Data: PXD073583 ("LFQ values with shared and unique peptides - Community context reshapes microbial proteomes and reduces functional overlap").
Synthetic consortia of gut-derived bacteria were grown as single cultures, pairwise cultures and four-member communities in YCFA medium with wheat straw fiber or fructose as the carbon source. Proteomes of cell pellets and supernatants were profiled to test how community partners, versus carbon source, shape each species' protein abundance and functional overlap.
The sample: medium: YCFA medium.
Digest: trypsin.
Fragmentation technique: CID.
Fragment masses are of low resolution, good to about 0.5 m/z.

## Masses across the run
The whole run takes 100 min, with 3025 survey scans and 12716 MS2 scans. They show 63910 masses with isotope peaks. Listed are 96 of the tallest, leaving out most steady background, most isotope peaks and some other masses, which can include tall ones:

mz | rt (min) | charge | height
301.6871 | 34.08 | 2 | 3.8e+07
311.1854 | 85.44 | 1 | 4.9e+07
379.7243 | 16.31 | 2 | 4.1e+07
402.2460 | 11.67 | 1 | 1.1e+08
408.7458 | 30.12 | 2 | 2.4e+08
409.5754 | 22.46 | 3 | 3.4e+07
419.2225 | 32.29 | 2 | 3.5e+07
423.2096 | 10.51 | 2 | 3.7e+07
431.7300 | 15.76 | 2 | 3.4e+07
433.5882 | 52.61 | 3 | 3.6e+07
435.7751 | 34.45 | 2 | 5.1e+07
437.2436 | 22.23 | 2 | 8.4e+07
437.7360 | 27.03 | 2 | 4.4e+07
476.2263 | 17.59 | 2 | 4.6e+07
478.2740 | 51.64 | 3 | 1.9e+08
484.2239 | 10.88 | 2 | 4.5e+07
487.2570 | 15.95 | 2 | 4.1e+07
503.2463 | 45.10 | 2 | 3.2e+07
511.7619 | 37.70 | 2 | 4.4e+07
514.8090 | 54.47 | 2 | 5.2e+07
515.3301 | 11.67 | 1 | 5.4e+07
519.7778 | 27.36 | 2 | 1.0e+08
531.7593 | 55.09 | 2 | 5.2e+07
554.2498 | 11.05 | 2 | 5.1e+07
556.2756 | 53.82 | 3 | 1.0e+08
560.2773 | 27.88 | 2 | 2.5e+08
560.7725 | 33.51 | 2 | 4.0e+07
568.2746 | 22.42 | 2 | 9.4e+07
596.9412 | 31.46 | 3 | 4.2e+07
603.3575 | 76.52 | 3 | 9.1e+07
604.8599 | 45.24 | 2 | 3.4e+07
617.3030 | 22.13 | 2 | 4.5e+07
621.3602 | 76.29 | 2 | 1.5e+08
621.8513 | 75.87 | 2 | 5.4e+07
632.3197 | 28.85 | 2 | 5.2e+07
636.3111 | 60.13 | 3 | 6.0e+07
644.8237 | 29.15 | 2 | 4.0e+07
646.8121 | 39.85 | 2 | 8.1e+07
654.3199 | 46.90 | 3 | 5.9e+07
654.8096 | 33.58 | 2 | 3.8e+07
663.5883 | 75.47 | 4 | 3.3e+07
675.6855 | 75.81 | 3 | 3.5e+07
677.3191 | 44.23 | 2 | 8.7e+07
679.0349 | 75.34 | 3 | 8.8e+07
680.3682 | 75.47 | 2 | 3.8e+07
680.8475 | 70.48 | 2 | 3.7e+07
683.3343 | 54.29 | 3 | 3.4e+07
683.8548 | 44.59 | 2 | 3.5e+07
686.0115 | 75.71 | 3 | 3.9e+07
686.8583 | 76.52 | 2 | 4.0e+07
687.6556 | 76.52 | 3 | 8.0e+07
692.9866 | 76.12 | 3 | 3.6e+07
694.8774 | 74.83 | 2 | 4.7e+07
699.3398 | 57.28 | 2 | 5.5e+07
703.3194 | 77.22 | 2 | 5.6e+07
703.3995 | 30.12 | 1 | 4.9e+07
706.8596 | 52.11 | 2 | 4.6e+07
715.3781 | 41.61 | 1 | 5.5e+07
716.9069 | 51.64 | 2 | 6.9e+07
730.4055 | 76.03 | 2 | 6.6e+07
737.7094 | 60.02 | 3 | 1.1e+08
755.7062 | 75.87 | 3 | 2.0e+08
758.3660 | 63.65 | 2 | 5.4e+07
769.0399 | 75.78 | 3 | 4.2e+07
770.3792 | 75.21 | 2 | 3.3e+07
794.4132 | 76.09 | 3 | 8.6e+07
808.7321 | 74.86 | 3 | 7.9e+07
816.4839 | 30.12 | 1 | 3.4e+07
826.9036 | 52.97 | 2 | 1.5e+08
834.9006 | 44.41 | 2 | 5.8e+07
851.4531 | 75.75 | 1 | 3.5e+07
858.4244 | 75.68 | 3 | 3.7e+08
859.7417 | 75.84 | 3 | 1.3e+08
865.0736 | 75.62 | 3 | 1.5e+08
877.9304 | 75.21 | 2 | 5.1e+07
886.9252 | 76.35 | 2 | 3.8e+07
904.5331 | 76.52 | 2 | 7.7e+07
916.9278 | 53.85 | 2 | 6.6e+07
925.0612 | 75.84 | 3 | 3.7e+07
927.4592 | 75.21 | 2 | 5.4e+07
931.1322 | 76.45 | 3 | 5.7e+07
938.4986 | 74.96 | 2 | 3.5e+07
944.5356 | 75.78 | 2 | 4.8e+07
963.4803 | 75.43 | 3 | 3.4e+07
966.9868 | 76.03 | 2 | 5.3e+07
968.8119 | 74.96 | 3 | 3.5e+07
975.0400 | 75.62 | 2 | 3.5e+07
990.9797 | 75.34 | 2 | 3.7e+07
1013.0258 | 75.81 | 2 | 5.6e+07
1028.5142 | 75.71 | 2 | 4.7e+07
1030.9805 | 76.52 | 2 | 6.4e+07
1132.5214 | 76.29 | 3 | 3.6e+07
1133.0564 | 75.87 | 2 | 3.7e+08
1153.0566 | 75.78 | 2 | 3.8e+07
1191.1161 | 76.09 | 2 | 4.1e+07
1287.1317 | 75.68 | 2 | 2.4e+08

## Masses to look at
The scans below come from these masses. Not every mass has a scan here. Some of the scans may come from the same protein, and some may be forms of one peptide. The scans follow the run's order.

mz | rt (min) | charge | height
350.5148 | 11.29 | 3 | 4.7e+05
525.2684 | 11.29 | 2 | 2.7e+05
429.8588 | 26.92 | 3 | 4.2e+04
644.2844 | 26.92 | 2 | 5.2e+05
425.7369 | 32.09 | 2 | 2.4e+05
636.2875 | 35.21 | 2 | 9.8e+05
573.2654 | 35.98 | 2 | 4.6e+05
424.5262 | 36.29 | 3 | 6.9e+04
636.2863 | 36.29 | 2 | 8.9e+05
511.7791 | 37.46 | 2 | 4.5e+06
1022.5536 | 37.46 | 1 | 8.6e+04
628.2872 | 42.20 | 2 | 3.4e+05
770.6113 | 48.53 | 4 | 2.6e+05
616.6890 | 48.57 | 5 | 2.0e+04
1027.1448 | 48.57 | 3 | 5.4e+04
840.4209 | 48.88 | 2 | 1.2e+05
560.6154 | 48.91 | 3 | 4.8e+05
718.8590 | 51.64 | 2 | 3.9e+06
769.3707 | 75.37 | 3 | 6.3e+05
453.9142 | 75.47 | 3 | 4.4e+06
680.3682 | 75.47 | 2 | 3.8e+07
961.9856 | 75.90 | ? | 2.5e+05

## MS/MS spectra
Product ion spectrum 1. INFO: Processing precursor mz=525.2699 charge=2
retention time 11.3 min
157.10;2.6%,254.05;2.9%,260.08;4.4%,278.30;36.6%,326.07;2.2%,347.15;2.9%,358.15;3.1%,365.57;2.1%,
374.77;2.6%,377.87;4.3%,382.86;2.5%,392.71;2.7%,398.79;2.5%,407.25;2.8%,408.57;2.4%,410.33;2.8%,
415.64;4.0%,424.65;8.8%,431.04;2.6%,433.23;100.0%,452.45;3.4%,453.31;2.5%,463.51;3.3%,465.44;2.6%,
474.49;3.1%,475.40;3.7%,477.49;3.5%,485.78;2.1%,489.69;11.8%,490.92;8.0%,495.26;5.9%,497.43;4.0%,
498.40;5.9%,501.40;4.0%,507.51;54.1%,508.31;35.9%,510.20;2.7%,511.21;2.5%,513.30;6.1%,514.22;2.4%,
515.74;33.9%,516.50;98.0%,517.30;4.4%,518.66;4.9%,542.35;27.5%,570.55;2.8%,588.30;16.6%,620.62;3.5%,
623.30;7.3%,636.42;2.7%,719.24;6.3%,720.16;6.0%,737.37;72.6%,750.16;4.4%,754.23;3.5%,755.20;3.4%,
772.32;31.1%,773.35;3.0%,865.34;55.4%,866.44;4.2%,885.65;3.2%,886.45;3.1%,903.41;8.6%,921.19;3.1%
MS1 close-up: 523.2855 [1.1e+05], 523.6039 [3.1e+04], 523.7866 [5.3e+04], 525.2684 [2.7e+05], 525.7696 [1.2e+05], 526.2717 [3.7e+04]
Marked peaks:
278.30 y2
407.25 y3
508.31 y4
623.30 y5
737.37 y6
865.34 y7
433.23 y7²⁺
489.69 y8²⁺
542.35 b5
772.32 b7
903.41 b8
410.33 b4-NH3
157.10 a2
424.65 y7-H2O²⁺ or y7-NH3²⁺
516.50 parent-H2O²⁺
773.35 b7 13C
866.44 y7 13C
Candidate: AIKNDTEMK
Probability: 0.99
Source protein: Xaa-Pro aminopeptidase (SAMN02745229_03737, A0A1M6EIM7, Butyrivibrio fibrisolvens)

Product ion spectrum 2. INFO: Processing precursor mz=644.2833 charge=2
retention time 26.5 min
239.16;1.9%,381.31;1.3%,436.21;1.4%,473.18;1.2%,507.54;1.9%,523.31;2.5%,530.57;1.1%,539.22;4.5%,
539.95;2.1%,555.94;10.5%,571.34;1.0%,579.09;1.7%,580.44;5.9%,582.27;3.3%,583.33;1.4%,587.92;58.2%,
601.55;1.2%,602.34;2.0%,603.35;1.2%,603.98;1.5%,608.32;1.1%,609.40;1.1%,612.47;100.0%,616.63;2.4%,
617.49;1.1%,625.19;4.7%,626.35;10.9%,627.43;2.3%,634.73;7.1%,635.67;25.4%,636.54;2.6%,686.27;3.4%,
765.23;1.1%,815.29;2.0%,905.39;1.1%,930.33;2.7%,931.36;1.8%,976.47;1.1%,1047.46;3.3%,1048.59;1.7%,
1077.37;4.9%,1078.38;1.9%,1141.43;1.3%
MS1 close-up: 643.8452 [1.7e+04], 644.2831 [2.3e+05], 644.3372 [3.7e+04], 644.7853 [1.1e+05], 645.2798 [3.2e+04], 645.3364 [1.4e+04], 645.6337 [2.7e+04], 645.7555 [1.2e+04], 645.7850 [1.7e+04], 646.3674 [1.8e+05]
Marked peaks:
436.21 y4
523.31 y5
686.27 y6
930.33 y8
1077.37 y9
539.22 y9²⁺
587.92 y10²⁺
765.23 b6
1141.43 b10
931.36 y8 13C
1078.38 y9 13C
Candidate: IPM(ox)DEYSAAM(ox)K
Probability: 0.99
Source protein: Xaa-Pro aminopeptidase (SAMN02745229_03737, A0A1M6EIM7, Butyrivibrio fibrisolvens)

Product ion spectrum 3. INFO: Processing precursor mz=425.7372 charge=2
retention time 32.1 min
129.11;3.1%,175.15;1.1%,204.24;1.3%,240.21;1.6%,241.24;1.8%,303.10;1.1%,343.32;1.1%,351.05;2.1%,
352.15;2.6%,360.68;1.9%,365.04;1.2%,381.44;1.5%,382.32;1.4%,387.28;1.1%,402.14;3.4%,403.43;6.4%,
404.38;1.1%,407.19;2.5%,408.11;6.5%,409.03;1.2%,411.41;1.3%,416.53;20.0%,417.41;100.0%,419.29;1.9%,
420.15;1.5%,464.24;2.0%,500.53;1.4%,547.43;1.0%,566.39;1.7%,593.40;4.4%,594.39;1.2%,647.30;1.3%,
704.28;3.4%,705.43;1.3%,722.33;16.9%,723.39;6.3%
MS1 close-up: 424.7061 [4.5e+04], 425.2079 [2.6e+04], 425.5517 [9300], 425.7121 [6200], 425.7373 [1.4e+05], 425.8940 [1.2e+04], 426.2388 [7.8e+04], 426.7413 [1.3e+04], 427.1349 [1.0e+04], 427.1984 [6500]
Marked peaks:
351.05 y3
593.40 y5
722.33 y6
129.11 y1-H2O
416.53 parent-H2O²⁺
594.39 y5 13C
723.39 y6 13C
Candidate: KEELFGK
Probability: 0.99
Source protein: Xaa-Pro aminopeptidase (SAMN02745229_03737, A0A1M6EIM7, Butyrivibrio fibrisolvens)

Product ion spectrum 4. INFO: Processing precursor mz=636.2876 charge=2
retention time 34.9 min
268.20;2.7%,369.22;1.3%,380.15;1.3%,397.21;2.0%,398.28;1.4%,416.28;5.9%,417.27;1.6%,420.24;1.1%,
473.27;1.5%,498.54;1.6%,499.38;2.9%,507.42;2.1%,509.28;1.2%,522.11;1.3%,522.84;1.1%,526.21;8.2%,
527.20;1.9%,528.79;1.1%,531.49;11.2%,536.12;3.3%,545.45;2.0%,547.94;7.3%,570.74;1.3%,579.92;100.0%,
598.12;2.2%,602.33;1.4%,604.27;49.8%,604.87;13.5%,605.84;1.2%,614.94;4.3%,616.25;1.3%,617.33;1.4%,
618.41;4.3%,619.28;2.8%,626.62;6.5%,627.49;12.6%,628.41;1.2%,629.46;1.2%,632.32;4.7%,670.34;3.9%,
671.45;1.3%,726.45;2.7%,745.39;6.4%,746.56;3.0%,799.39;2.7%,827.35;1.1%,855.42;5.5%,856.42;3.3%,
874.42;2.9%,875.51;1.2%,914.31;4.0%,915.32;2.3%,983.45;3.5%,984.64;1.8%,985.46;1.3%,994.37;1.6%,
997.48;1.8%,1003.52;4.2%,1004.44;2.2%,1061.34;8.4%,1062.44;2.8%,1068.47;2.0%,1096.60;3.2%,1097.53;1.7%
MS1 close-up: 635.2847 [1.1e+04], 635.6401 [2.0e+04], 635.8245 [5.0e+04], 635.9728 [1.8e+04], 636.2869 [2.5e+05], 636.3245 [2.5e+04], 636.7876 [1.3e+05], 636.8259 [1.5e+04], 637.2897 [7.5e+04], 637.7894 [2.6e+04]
Compared with scan 2, this peptide measures about 15.99 Da lighter. Moved by the same mass, divided by the ion's charge: that scan's y6 to 670.34, y8 to 914.31, y9 to 1061.34, y9²⁺ to 531.49, y10²⁺ to 579.92.
Marked peaks:
670.34 y6
799.39 y7
914.31 y8
1061.34 y9
531.49 y9²⁺
579.92 y10²⁺
627.49 parent-H2O²⁺
671.45 y6 13C
915.32 y8 13C
1062.44 y9 13C
Candidate: IPM(ox)DEYSAAMK
Probability: 0.99
Source protein: Xaa-Pro aminopeptidase (SAMN02745229_03737, A0A1M6EIM7, Butyrivibrio fibrisolvens)

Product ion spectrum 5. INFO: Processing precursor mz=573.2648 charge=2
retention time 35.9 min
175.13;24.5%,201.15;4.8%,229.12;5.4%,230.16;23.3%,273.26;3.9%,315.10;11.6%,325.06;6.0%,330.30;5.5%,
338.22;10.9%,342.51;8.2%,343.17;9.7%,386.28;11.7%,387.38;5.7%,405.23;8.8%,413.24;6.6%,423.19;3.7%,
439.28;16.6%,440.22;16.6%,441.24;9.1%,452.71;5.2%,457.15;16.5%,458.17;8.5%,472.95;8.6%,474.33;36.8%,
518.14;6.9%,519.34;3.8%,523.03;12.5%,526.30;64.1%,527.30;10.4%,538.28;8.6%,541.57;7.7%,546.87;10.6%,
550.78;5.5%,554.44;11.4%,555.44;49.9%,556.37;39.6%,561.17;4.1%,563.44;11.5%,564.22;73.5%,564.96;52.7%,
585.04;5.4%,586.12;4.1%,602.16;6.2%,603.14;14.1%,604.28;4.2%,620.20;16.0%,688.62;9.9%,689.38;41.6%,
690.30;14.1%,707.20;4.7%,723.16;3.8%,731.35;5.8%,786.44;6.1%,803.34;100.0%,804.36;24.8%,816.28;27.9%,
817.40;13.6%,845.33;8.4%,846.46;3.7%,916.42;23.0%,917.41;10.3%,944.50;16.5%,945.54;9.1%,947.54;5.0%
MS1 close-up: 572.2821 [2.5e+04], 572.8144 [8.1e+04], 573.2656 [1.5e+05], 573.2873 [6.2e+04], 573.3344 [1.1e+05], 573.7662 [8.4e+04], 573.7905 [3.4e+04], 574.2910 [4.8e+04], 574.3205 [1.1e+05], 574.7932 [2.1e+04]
Marked peaks:
175.13 y1
338.22 y2
439.28 y3
526.30 y4
689.38 y5
803.34 y6
916.42 y7
230.16 b2
343.17 b3
457.15 b4
620.20 b5
707.20 b6
786.44 y6-NH3
325.06 b3-H2O
440.22 b4-NH3
315.10 a3
564.22 parent-H2O²⁺
527.30 y4 13C
804.36 y6 13C
917.41 y7 13C
Candidate: NN(deam)INYSTYR
Probability: 0.65
Other contenders: N(deam)NINYSTYR 0.30
Localization is not certain.
Source protein: Xaa-Pro aminopeptidase (SAMN02745229_03737, A0A1M6EIM7, Butyrivibrio fibrisolvens)

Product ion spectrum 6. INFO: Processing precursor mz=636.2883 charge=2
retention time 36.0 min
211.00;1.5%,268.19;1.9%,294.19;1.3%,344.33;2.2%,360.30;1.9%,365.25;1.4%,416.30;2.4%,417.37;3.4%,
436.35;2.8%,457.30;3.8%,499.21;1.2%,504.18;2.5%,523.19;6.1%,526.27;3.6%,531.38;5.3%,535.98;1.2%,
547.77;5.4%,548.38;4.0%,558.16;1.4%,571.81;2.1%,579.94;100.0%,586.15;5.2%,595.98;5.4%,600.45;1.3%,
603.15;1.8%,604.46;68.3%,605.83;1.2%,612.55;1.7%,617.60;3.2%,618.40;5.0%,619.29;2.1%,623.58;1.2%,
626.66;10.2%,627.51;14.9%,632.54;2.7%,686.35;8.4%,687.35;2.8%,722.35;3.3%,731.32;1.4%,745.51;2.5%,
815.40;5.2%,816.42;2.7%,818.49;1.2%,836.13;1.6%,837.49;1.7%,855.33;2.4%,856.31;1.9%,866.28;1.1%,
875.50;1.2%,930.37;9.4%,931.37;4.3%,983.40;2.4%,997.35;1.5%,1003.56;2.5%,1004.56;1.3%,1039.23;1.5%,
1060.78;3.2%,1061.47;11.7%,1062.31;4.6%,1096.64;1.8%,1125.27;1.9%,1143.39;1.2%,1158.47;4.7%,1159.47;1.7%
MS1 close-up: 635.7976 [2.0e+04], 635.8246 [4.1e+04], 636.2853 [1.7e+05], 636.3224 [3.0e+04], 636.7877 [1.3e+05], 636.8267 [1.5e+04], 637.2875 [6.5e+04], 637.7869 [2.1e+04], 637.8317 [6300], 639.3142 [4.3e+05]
Same precursor as scan 4. A modification may sit on another residue here, which would move the fragments between the two sites. The peaks in common include that scan's y9, y9²⁺ and y10²⁺.
Marked peaks:
294.19 y2
436.35 y4
523.19 y5
686.35 y6
815.40 y7
930.37 y8
1061.47 y9
531.38 y9²⁺
1158.47 y10
579.94 y10²⁺
457.30 b4
586.15 b5
627.51 parent-H2O²⁺
687.35 y6 13C
816.42 y7 13C
931.37 y8 13C
1062.31 y9 13C
1159.47 y10 13C
Candidate: IPMDEYSAAM(ox)K
Probability: 0.99
Source protein: Xaa-Pro aminopeptidase (SAMN02745229_03737, A0A1M6EIM7, Butyrivibrio fibrisolvens)

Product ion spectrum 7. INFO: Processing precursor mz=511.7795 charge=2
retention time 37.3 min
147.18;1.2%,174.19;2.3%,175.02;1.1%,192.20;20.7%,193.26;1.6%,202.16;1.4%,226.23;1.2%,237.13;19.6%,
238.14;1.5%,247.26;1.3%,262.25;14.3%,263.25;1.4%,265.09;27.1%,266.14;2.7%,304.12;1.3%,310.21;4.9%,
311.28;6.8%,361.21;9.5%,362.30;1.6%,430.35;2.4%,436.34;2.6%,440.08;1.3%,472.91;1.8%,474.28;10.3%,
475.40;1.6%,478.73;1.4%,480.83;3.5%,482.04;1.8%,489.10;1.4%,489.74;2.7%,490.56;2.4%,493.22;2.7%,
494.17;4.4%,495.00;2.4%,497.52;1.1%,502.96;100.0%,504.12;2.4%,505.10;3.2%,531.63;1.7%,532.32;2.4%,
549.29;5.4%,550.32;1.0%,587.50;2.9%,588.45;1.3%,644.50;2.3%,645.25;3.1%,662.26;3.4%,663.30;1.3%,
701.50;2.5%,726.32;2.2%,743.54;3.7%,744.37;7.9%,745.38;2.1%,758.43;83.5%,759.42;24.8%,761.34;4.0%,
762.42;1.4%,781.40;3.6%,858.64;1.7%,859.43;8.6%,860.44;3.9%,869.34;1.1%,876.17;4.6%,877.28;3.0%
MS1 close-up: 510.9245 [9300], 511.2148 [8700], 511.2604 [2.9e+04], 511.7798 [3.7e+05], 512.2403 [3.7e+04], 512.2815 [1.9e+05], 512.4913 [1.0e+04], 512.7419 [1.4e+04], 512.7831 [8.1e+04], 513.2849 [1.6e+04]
Marked peaks:
262.25 y2
361.21 y3
474.28 y4
587.50 y5
701.50 y6
758.43 y7
859.43 y8
430.35 y8²⁺
265.09 b2
549.29 b5
662.26 b6
761.34 b7
532.32 b5-NH3
645.25 b6-NH3
744.37 b7-NH3
237.13 a2
502.96 parent-H2O²⁺
362.30 y3 13C
475.40 y4 13C
550.32 b5 13C
588.45 y5 13C
663.30 b6 13C
745.38 b7-NH3 13C
759.42 y7 13C
762.42 b7 13C
860.44 y8 13C
Candidate: YTGNILVDK
Probability: 0.99
Source protein: Xaa-Pro aminopeptidase (SAMN02745229_03737, A0A1M6EIM7, Butyrivibrio fibrisolvens)

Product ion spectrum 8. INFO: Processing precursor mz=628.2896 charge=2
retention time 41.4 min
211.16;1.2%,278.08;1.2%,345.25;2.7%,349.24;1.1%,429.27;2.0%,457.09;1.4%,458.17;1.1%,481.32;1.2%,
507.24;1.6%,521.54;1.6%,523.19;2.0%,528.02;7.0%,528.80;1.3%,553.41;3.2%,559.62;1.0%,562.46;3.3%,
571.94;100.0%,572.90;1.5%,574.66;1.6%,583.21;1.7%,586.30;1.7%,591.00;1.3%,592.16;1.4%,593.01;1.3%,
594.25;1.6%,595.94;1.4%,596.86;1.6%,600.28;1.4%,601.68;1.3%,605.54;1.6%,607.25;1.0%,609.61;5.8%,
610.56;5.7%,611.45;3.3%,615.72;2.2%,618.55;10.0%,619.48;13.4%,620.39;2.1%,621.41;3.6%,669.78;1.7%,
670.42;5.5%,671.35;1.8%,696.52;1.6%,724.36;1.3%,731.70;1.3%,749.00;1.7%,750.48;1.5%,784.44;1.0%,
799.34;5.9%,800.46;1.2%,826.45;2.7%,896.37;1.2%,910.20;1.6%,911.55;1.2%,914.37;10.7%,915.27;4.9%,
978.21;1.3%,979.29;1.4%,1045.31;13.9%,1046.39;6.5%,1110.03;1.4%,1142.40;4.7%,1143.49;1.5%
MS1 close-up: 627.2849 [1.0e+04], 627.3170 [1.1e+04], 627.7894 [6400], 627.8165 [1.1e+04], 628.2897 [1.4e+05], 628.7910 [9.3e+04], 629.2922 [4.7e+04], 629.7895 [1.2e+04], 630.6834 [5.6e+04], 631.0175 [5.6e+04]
Against scan 4, this peptide measures about 16.00 Da lighter. Shared peaks include that scan's y6, y7 and y8. Shifted by that mass, divided by the ion's charge: that scan's y9 to 1045.31, y9²⁺ to 523.19, y10²⁺ to 571.94.
Marked peaks:
670.42 y6
799.34 y7
914.37 y8
1045.31 y9
523.19 y9²⁺
1142.40 y10
571.94 y10²⁺
429.27 a4
619.48 parent-H2O²⁺
671.35 y6 13C
800.46 y7 13C
915.27 y8 13C
1046.39 y9 13C
1143.49 y10 13C
Candidate: IPMDEYSAAMK
Probability: 0.99
Source protein: Xaa-Pro aminopeptidase (SAMN02745229_03737, A0A1M6EIM7, Butyrivibrio fibrisolvens)

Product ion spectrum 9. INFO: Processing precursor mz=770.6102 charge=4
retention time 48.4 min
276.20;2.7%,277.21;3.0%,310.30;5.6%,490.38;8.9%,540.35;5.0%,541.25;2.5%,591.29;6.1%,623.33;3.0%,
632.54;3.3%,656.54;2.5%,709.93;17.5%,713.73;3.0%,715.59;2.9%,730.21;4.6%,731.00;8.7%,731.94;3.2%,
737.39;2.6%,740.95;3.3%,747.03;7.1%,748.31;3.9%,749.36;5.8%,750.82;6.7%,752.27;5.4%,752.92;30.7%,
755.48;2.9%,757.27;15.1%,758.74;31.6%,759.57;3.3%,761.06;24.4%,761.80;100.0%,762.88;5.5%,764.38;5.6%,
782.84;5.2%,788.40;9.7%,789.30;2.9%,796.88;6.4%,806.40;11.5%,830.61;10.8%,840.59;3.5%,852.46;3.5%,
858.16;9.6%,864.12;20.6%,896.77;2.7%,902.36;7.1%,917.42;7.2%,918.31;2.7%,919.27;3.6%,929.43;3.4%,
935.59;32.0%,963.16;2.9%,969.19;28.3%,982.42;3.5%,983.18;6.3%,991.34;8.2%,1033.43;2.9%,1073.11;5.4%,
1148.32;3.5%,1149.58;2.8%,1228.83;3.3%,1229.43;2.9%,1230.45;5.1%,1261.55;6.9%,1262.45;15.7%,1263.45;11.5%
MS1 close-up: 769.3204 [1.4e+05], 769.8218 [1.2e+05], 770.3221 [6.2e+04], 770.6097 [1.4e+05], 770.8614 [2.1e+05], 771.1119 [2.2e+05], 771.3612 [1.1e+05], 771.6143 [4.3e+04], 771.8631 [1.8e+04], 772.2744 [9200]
Marked peaks:
276.20 y2
490.38 y4
591.29 y5
806.40 y8
935.59 y9
758.74 y15²⁺
840.59 b15²⁺
991.34 b19²⁺
1073.11 b20²⁺
830.61 b24³⁺
969.19 b28³⁺
788.40 y8-H2O
752.92 b21-H2O³⁺
864.12 b25³⁺ or y17²⁺
789.30 y8-H2O 13C
Candidate: EDHAEVKPEGM(ox)LLVDSGGTYEGGTTDVTR
Probability: 0.90
Source protein: Xaa-Pro aminopeptidase (SAMN02745229_03737, A0A1M6EIM7, Butyrivibrio fibrisolvens)

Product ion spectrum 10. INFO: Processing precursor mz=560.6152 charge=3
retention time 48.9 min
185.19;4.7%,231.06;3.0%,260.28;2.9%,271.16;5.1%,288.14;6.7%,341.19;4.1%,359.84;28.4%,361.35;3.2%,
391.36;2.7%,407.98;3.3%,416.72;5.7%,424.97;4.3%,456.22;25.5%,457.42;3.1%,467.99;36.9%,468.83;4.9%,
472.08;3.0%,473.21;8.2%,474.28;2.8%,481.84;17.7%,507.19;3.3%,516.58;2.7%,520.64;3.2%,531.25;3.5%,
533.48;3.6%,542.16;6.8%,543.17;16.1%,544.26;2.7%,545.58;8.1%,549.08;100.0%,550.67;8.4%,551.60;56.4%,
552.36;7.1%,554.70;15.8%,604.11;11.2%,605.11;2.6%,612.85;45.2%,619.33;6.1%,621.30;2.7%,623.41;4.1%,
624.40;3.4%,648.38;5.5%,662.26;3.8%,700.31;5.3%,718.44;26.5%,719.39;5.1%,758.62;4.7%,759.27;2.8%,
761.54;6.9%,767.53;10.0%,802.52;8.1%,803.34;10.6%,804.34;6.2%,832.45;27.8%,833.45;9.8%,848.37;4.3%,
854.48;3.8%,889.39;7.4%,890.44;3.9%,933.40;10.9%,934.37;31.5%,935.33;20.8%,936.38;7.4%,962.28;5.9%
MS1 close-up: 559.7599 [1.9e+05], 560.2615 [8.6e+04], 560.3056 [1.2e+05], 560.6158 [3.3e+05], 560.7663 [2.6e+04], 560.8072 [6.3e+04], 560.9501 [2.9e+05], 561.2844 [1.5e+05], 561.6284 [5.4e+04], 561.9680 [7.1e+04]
Marked peaks:
391.36 y3
621.30 y5
718.44 y6
359.84 y6²⁺
832.45 y7
531.25 y9²⁺
612.85 y10²⁺
456.22 b4
619.33 b5
848.37 b7
424.97 b7²⁺
481.84 b8²⁺
767.53 b13²⁺
473.21 b8-NH3²⁺ or b8-H2O²⁺
554.70 parent-H2O³⁺
457.42 b4 13C
719.39 y6 13C
833.45 y7 13C
Candidate: DKLVYNDNPTELMK
Probability: 0.99
Source protein: Xaa-Pro aminopeptidase (SAMN02745229_03737, A0A1M6EIM7, Butyrivibrio fibrisolvens)

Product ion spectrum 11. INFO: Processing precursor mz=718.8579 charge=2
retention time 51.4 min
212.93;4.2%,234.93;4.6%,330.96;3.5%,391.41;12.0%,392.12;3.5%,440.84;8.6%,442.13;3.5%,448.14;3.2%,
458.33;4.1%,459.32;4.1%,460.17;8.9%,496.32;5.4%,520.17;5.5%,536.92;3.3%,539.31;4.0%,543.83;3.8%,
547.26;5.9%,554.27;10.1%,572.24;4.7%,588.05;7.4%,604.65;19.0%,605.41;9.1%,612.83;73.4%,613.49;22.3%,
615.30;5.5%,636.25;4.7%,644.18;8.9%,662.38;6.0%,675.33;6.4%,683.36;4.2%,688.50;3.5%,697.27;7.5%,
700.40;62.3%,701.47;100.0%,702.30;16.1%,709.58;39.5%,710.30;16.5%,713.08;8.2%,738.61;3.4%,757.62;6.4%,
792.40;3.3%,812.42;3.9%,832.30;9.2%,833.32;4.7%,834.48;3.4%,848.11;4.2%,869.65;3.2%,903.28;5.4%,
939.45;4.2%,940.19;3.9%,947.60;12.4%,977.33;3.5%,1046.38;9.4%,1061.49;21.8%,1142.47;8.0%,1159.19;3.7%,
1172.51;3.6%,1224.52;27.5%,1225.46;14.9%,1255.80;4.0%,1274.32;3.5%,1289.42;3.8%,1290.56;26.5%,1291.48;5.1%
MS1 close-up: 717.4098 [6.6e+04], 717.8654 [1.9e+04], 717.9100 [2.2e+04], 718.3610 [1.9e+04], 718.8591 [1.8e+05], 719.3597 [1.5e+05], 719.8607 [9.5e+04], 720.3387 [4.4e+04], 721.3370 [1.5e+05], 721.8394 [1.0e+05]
Relative to scan 10, this peptide measures about 243.12 Da lighter. Shared peaks include that scan's y3, y7 and y10²⁺.
Marked peaks:
391.41 y3
520.17 y4
832.30 y7
947.60 y8
1061.49 y9
1224.52 y10
612.83 y10²⁺
662.38 y11²⁺
1046.38 b9
1290.56 b11
700.40 y6-H2O
1142.47 b10-NH3
701.47 b6-H2O or y6-NH3
709.58 parent-H2O²⁺
833.32 y7 13C
1225.46 y10 13C
1291.48 b11 13C
Candidate: LVYNDNPTELMK
Probability: 0.99
Source protein: Xaa-Pro aminopeptidase (SAMN02745229_03737, A0A1M6EIM7, Butyrivibrio fibrisolvens)

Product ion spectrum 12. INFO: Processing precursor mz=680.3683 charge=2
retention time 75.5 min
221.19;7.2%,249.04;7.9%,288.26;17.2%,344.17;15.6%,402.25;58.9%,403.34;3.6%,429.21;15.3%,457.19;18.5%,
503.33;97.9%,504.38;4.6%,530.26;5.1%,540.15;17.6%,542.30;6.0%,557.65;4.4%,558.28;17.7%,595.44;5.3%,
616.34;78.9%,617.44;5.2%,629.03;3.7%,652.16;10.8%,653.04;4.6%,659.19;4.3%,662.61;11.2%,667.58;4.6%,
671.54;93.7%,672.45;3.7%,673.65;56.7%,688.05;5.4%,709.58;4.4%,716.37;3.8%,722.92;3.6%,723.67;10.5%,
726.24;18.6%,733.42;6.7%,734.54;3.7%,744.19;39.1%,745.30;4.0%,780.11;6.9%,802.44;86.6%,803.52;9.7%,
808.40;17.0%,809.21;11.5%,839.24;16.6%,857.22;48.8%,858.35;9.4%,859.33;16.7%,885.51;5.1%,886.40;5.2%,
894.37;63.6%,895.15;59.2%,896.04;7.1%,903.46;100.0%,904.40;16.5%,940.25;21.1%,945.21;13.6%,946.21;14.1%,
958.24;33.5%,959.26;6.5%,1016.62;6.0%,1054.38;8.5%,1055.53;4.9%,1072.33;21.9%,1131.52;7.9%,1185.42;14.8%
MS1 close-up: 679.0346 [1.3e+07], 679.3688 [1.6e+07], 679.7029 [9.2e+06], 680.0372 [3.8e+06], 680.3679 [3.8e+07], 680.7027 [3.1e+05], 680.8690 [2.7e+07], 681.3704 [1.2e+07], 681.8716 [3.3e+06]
Marked peaks:
288.26 y2
402.25 y3
503.33 y4
616.34 y5
802.44 y6
903.46 y7
1016.62 y8
1131.52 y9
344.17 b3
457.19 b4
558.28 b5
744.19 b6
857.22 b7
958.24 b8
1072.33 b9
1185.42 b10
885.51 y7-H2O
886.40 y7-NH3
540.15 b5-H2O
726.24 b6-H2O
1054.38 b9-H2O
429.21 a4
530.26 a5
716.37 a6
671.54 parent-H2O²⁺
403.34 y3 13C
504.38 y4 13C
617.44 y5 13C
745.30 b6 13C
803.52 y6 13C
858.35 b7 13C
904.40 y7 13C
959.26 b8 13C
Candidate: LDDITWLTNLR
Probability: 0.99
Source protein: Xaa-Pro aminopeptidase (SAMN02745229_03737, A0A1M6EIM7, Butyrivibrio fibrisolvens)

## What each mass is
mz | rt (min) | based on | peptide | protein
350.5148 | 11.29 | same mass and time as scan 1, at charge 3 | AIKNDTEMK | Xaa-Pro aminopeptidase (A0A1M6EIM7)
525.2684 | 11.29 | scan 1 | AIKNDTEMK | Xaa-Pro aminopeptidase (A0A1M6EIM7)
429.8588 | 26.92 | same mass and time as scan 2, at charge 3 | IPM(ox)DEYSAAM(ox)K | Xaa-Pro aminopeptidase (A0A1M6EIM7)
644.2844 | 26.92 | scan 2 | IPM(ox)DEYSAAM(ox)K | Xaa-Pro aminopeptidase (A0A1M6EIM7)
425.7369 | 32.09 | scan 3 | KEELFGK | Xaa-Pro aminopeptidase (A0A1M6EIM7)
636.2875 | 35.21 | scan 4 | IPM(ox)DEYSAAMK | Xaa-Pro aminopeptidase (A0A1M6EIM7)
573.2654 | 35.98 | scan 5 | NN(deam)INYSTYR (site uncertain) | Xaa-Pro aminopeptidase (A0A1M6EIM7)
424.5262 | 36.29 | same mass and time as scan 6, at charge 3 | IPMDEYSAAM(ox)K | Xaa-Pro aminopeptidase (A0A1M6EIM7)
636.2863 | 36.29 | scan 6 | IPMDEYSAAM(ox)K | Xaa-Pro aminopeptidase (A0A1M6EIM7)
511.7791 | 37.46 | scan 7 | YTGNILVDK | Xaa-Pro aminopeptidase (A0A1M6EIM7)
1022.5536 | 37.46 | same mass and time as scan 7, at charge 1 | YTGNILVDK | Xaa-Pro aminopeptidase (A0A1M6EIM7)
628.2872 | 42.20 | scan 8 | IPMDEYSAAMK | Xaa-Pro aminopeptidase (A0A1M6EIM7)
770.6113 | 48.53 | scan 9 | EDHAEVKPEGM(ox)LLVDSGGTYEGGTTDVTR | Xaa-Pro aminopeptidase (A0A1M6EIM7)
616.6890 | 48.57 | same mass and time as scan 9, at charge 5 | EDHAEVKPEGM(ox)LLVDSGGTYEGGTTDVTR | Xaa-Pro aminopeptidase (A0A1M6EIM7)
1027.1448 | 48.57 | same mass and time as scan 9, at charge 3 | EDHAEVKPEGM(ox)LLVDSGGTYEGGTTDVTR | Xaa-Pro aminopeptidase (A0A1M6EIM7)
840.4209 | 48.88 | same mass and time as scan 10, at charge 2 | DKLVYNDNPTELMK | Xaa-Pro aminopeptidase (A0A1M6EIM7)
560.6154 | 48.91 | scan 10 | DKLVYNDNPTELMK | Xaa-Pro aminopeptidase (A0A1M6EIM7)
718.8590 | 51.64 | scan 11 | LVYNDNPTELMK | Xaa-Pro aminopeptidase (A0A1M6EIM7)
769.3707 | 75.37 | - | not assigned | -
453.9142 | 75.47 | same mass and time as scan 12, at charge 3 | LDDITWLTNLR | Xaa-Pro aminopeptidase (A0A1M6EIM7)
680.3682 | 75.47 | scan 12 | LDDITWLTNLR | Xaa-Pro aminopeptidase (A0A1M6EIM7)
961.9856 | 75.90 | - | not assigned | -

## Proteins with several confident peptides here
- Scans 1, 2, 3, 4, 5, 6, 7, 8, 9, 10, 11 and 12: 9 peptides of Xaa-Pro aminopeptidase (SAMN02745229_03737, A0A1M6EIM7, Butyrivibrio fibrisolvens). These scans cover residues 178-184, 210-220, 280-297, 306-328, 355-365 and 401-429 of its 618 residues.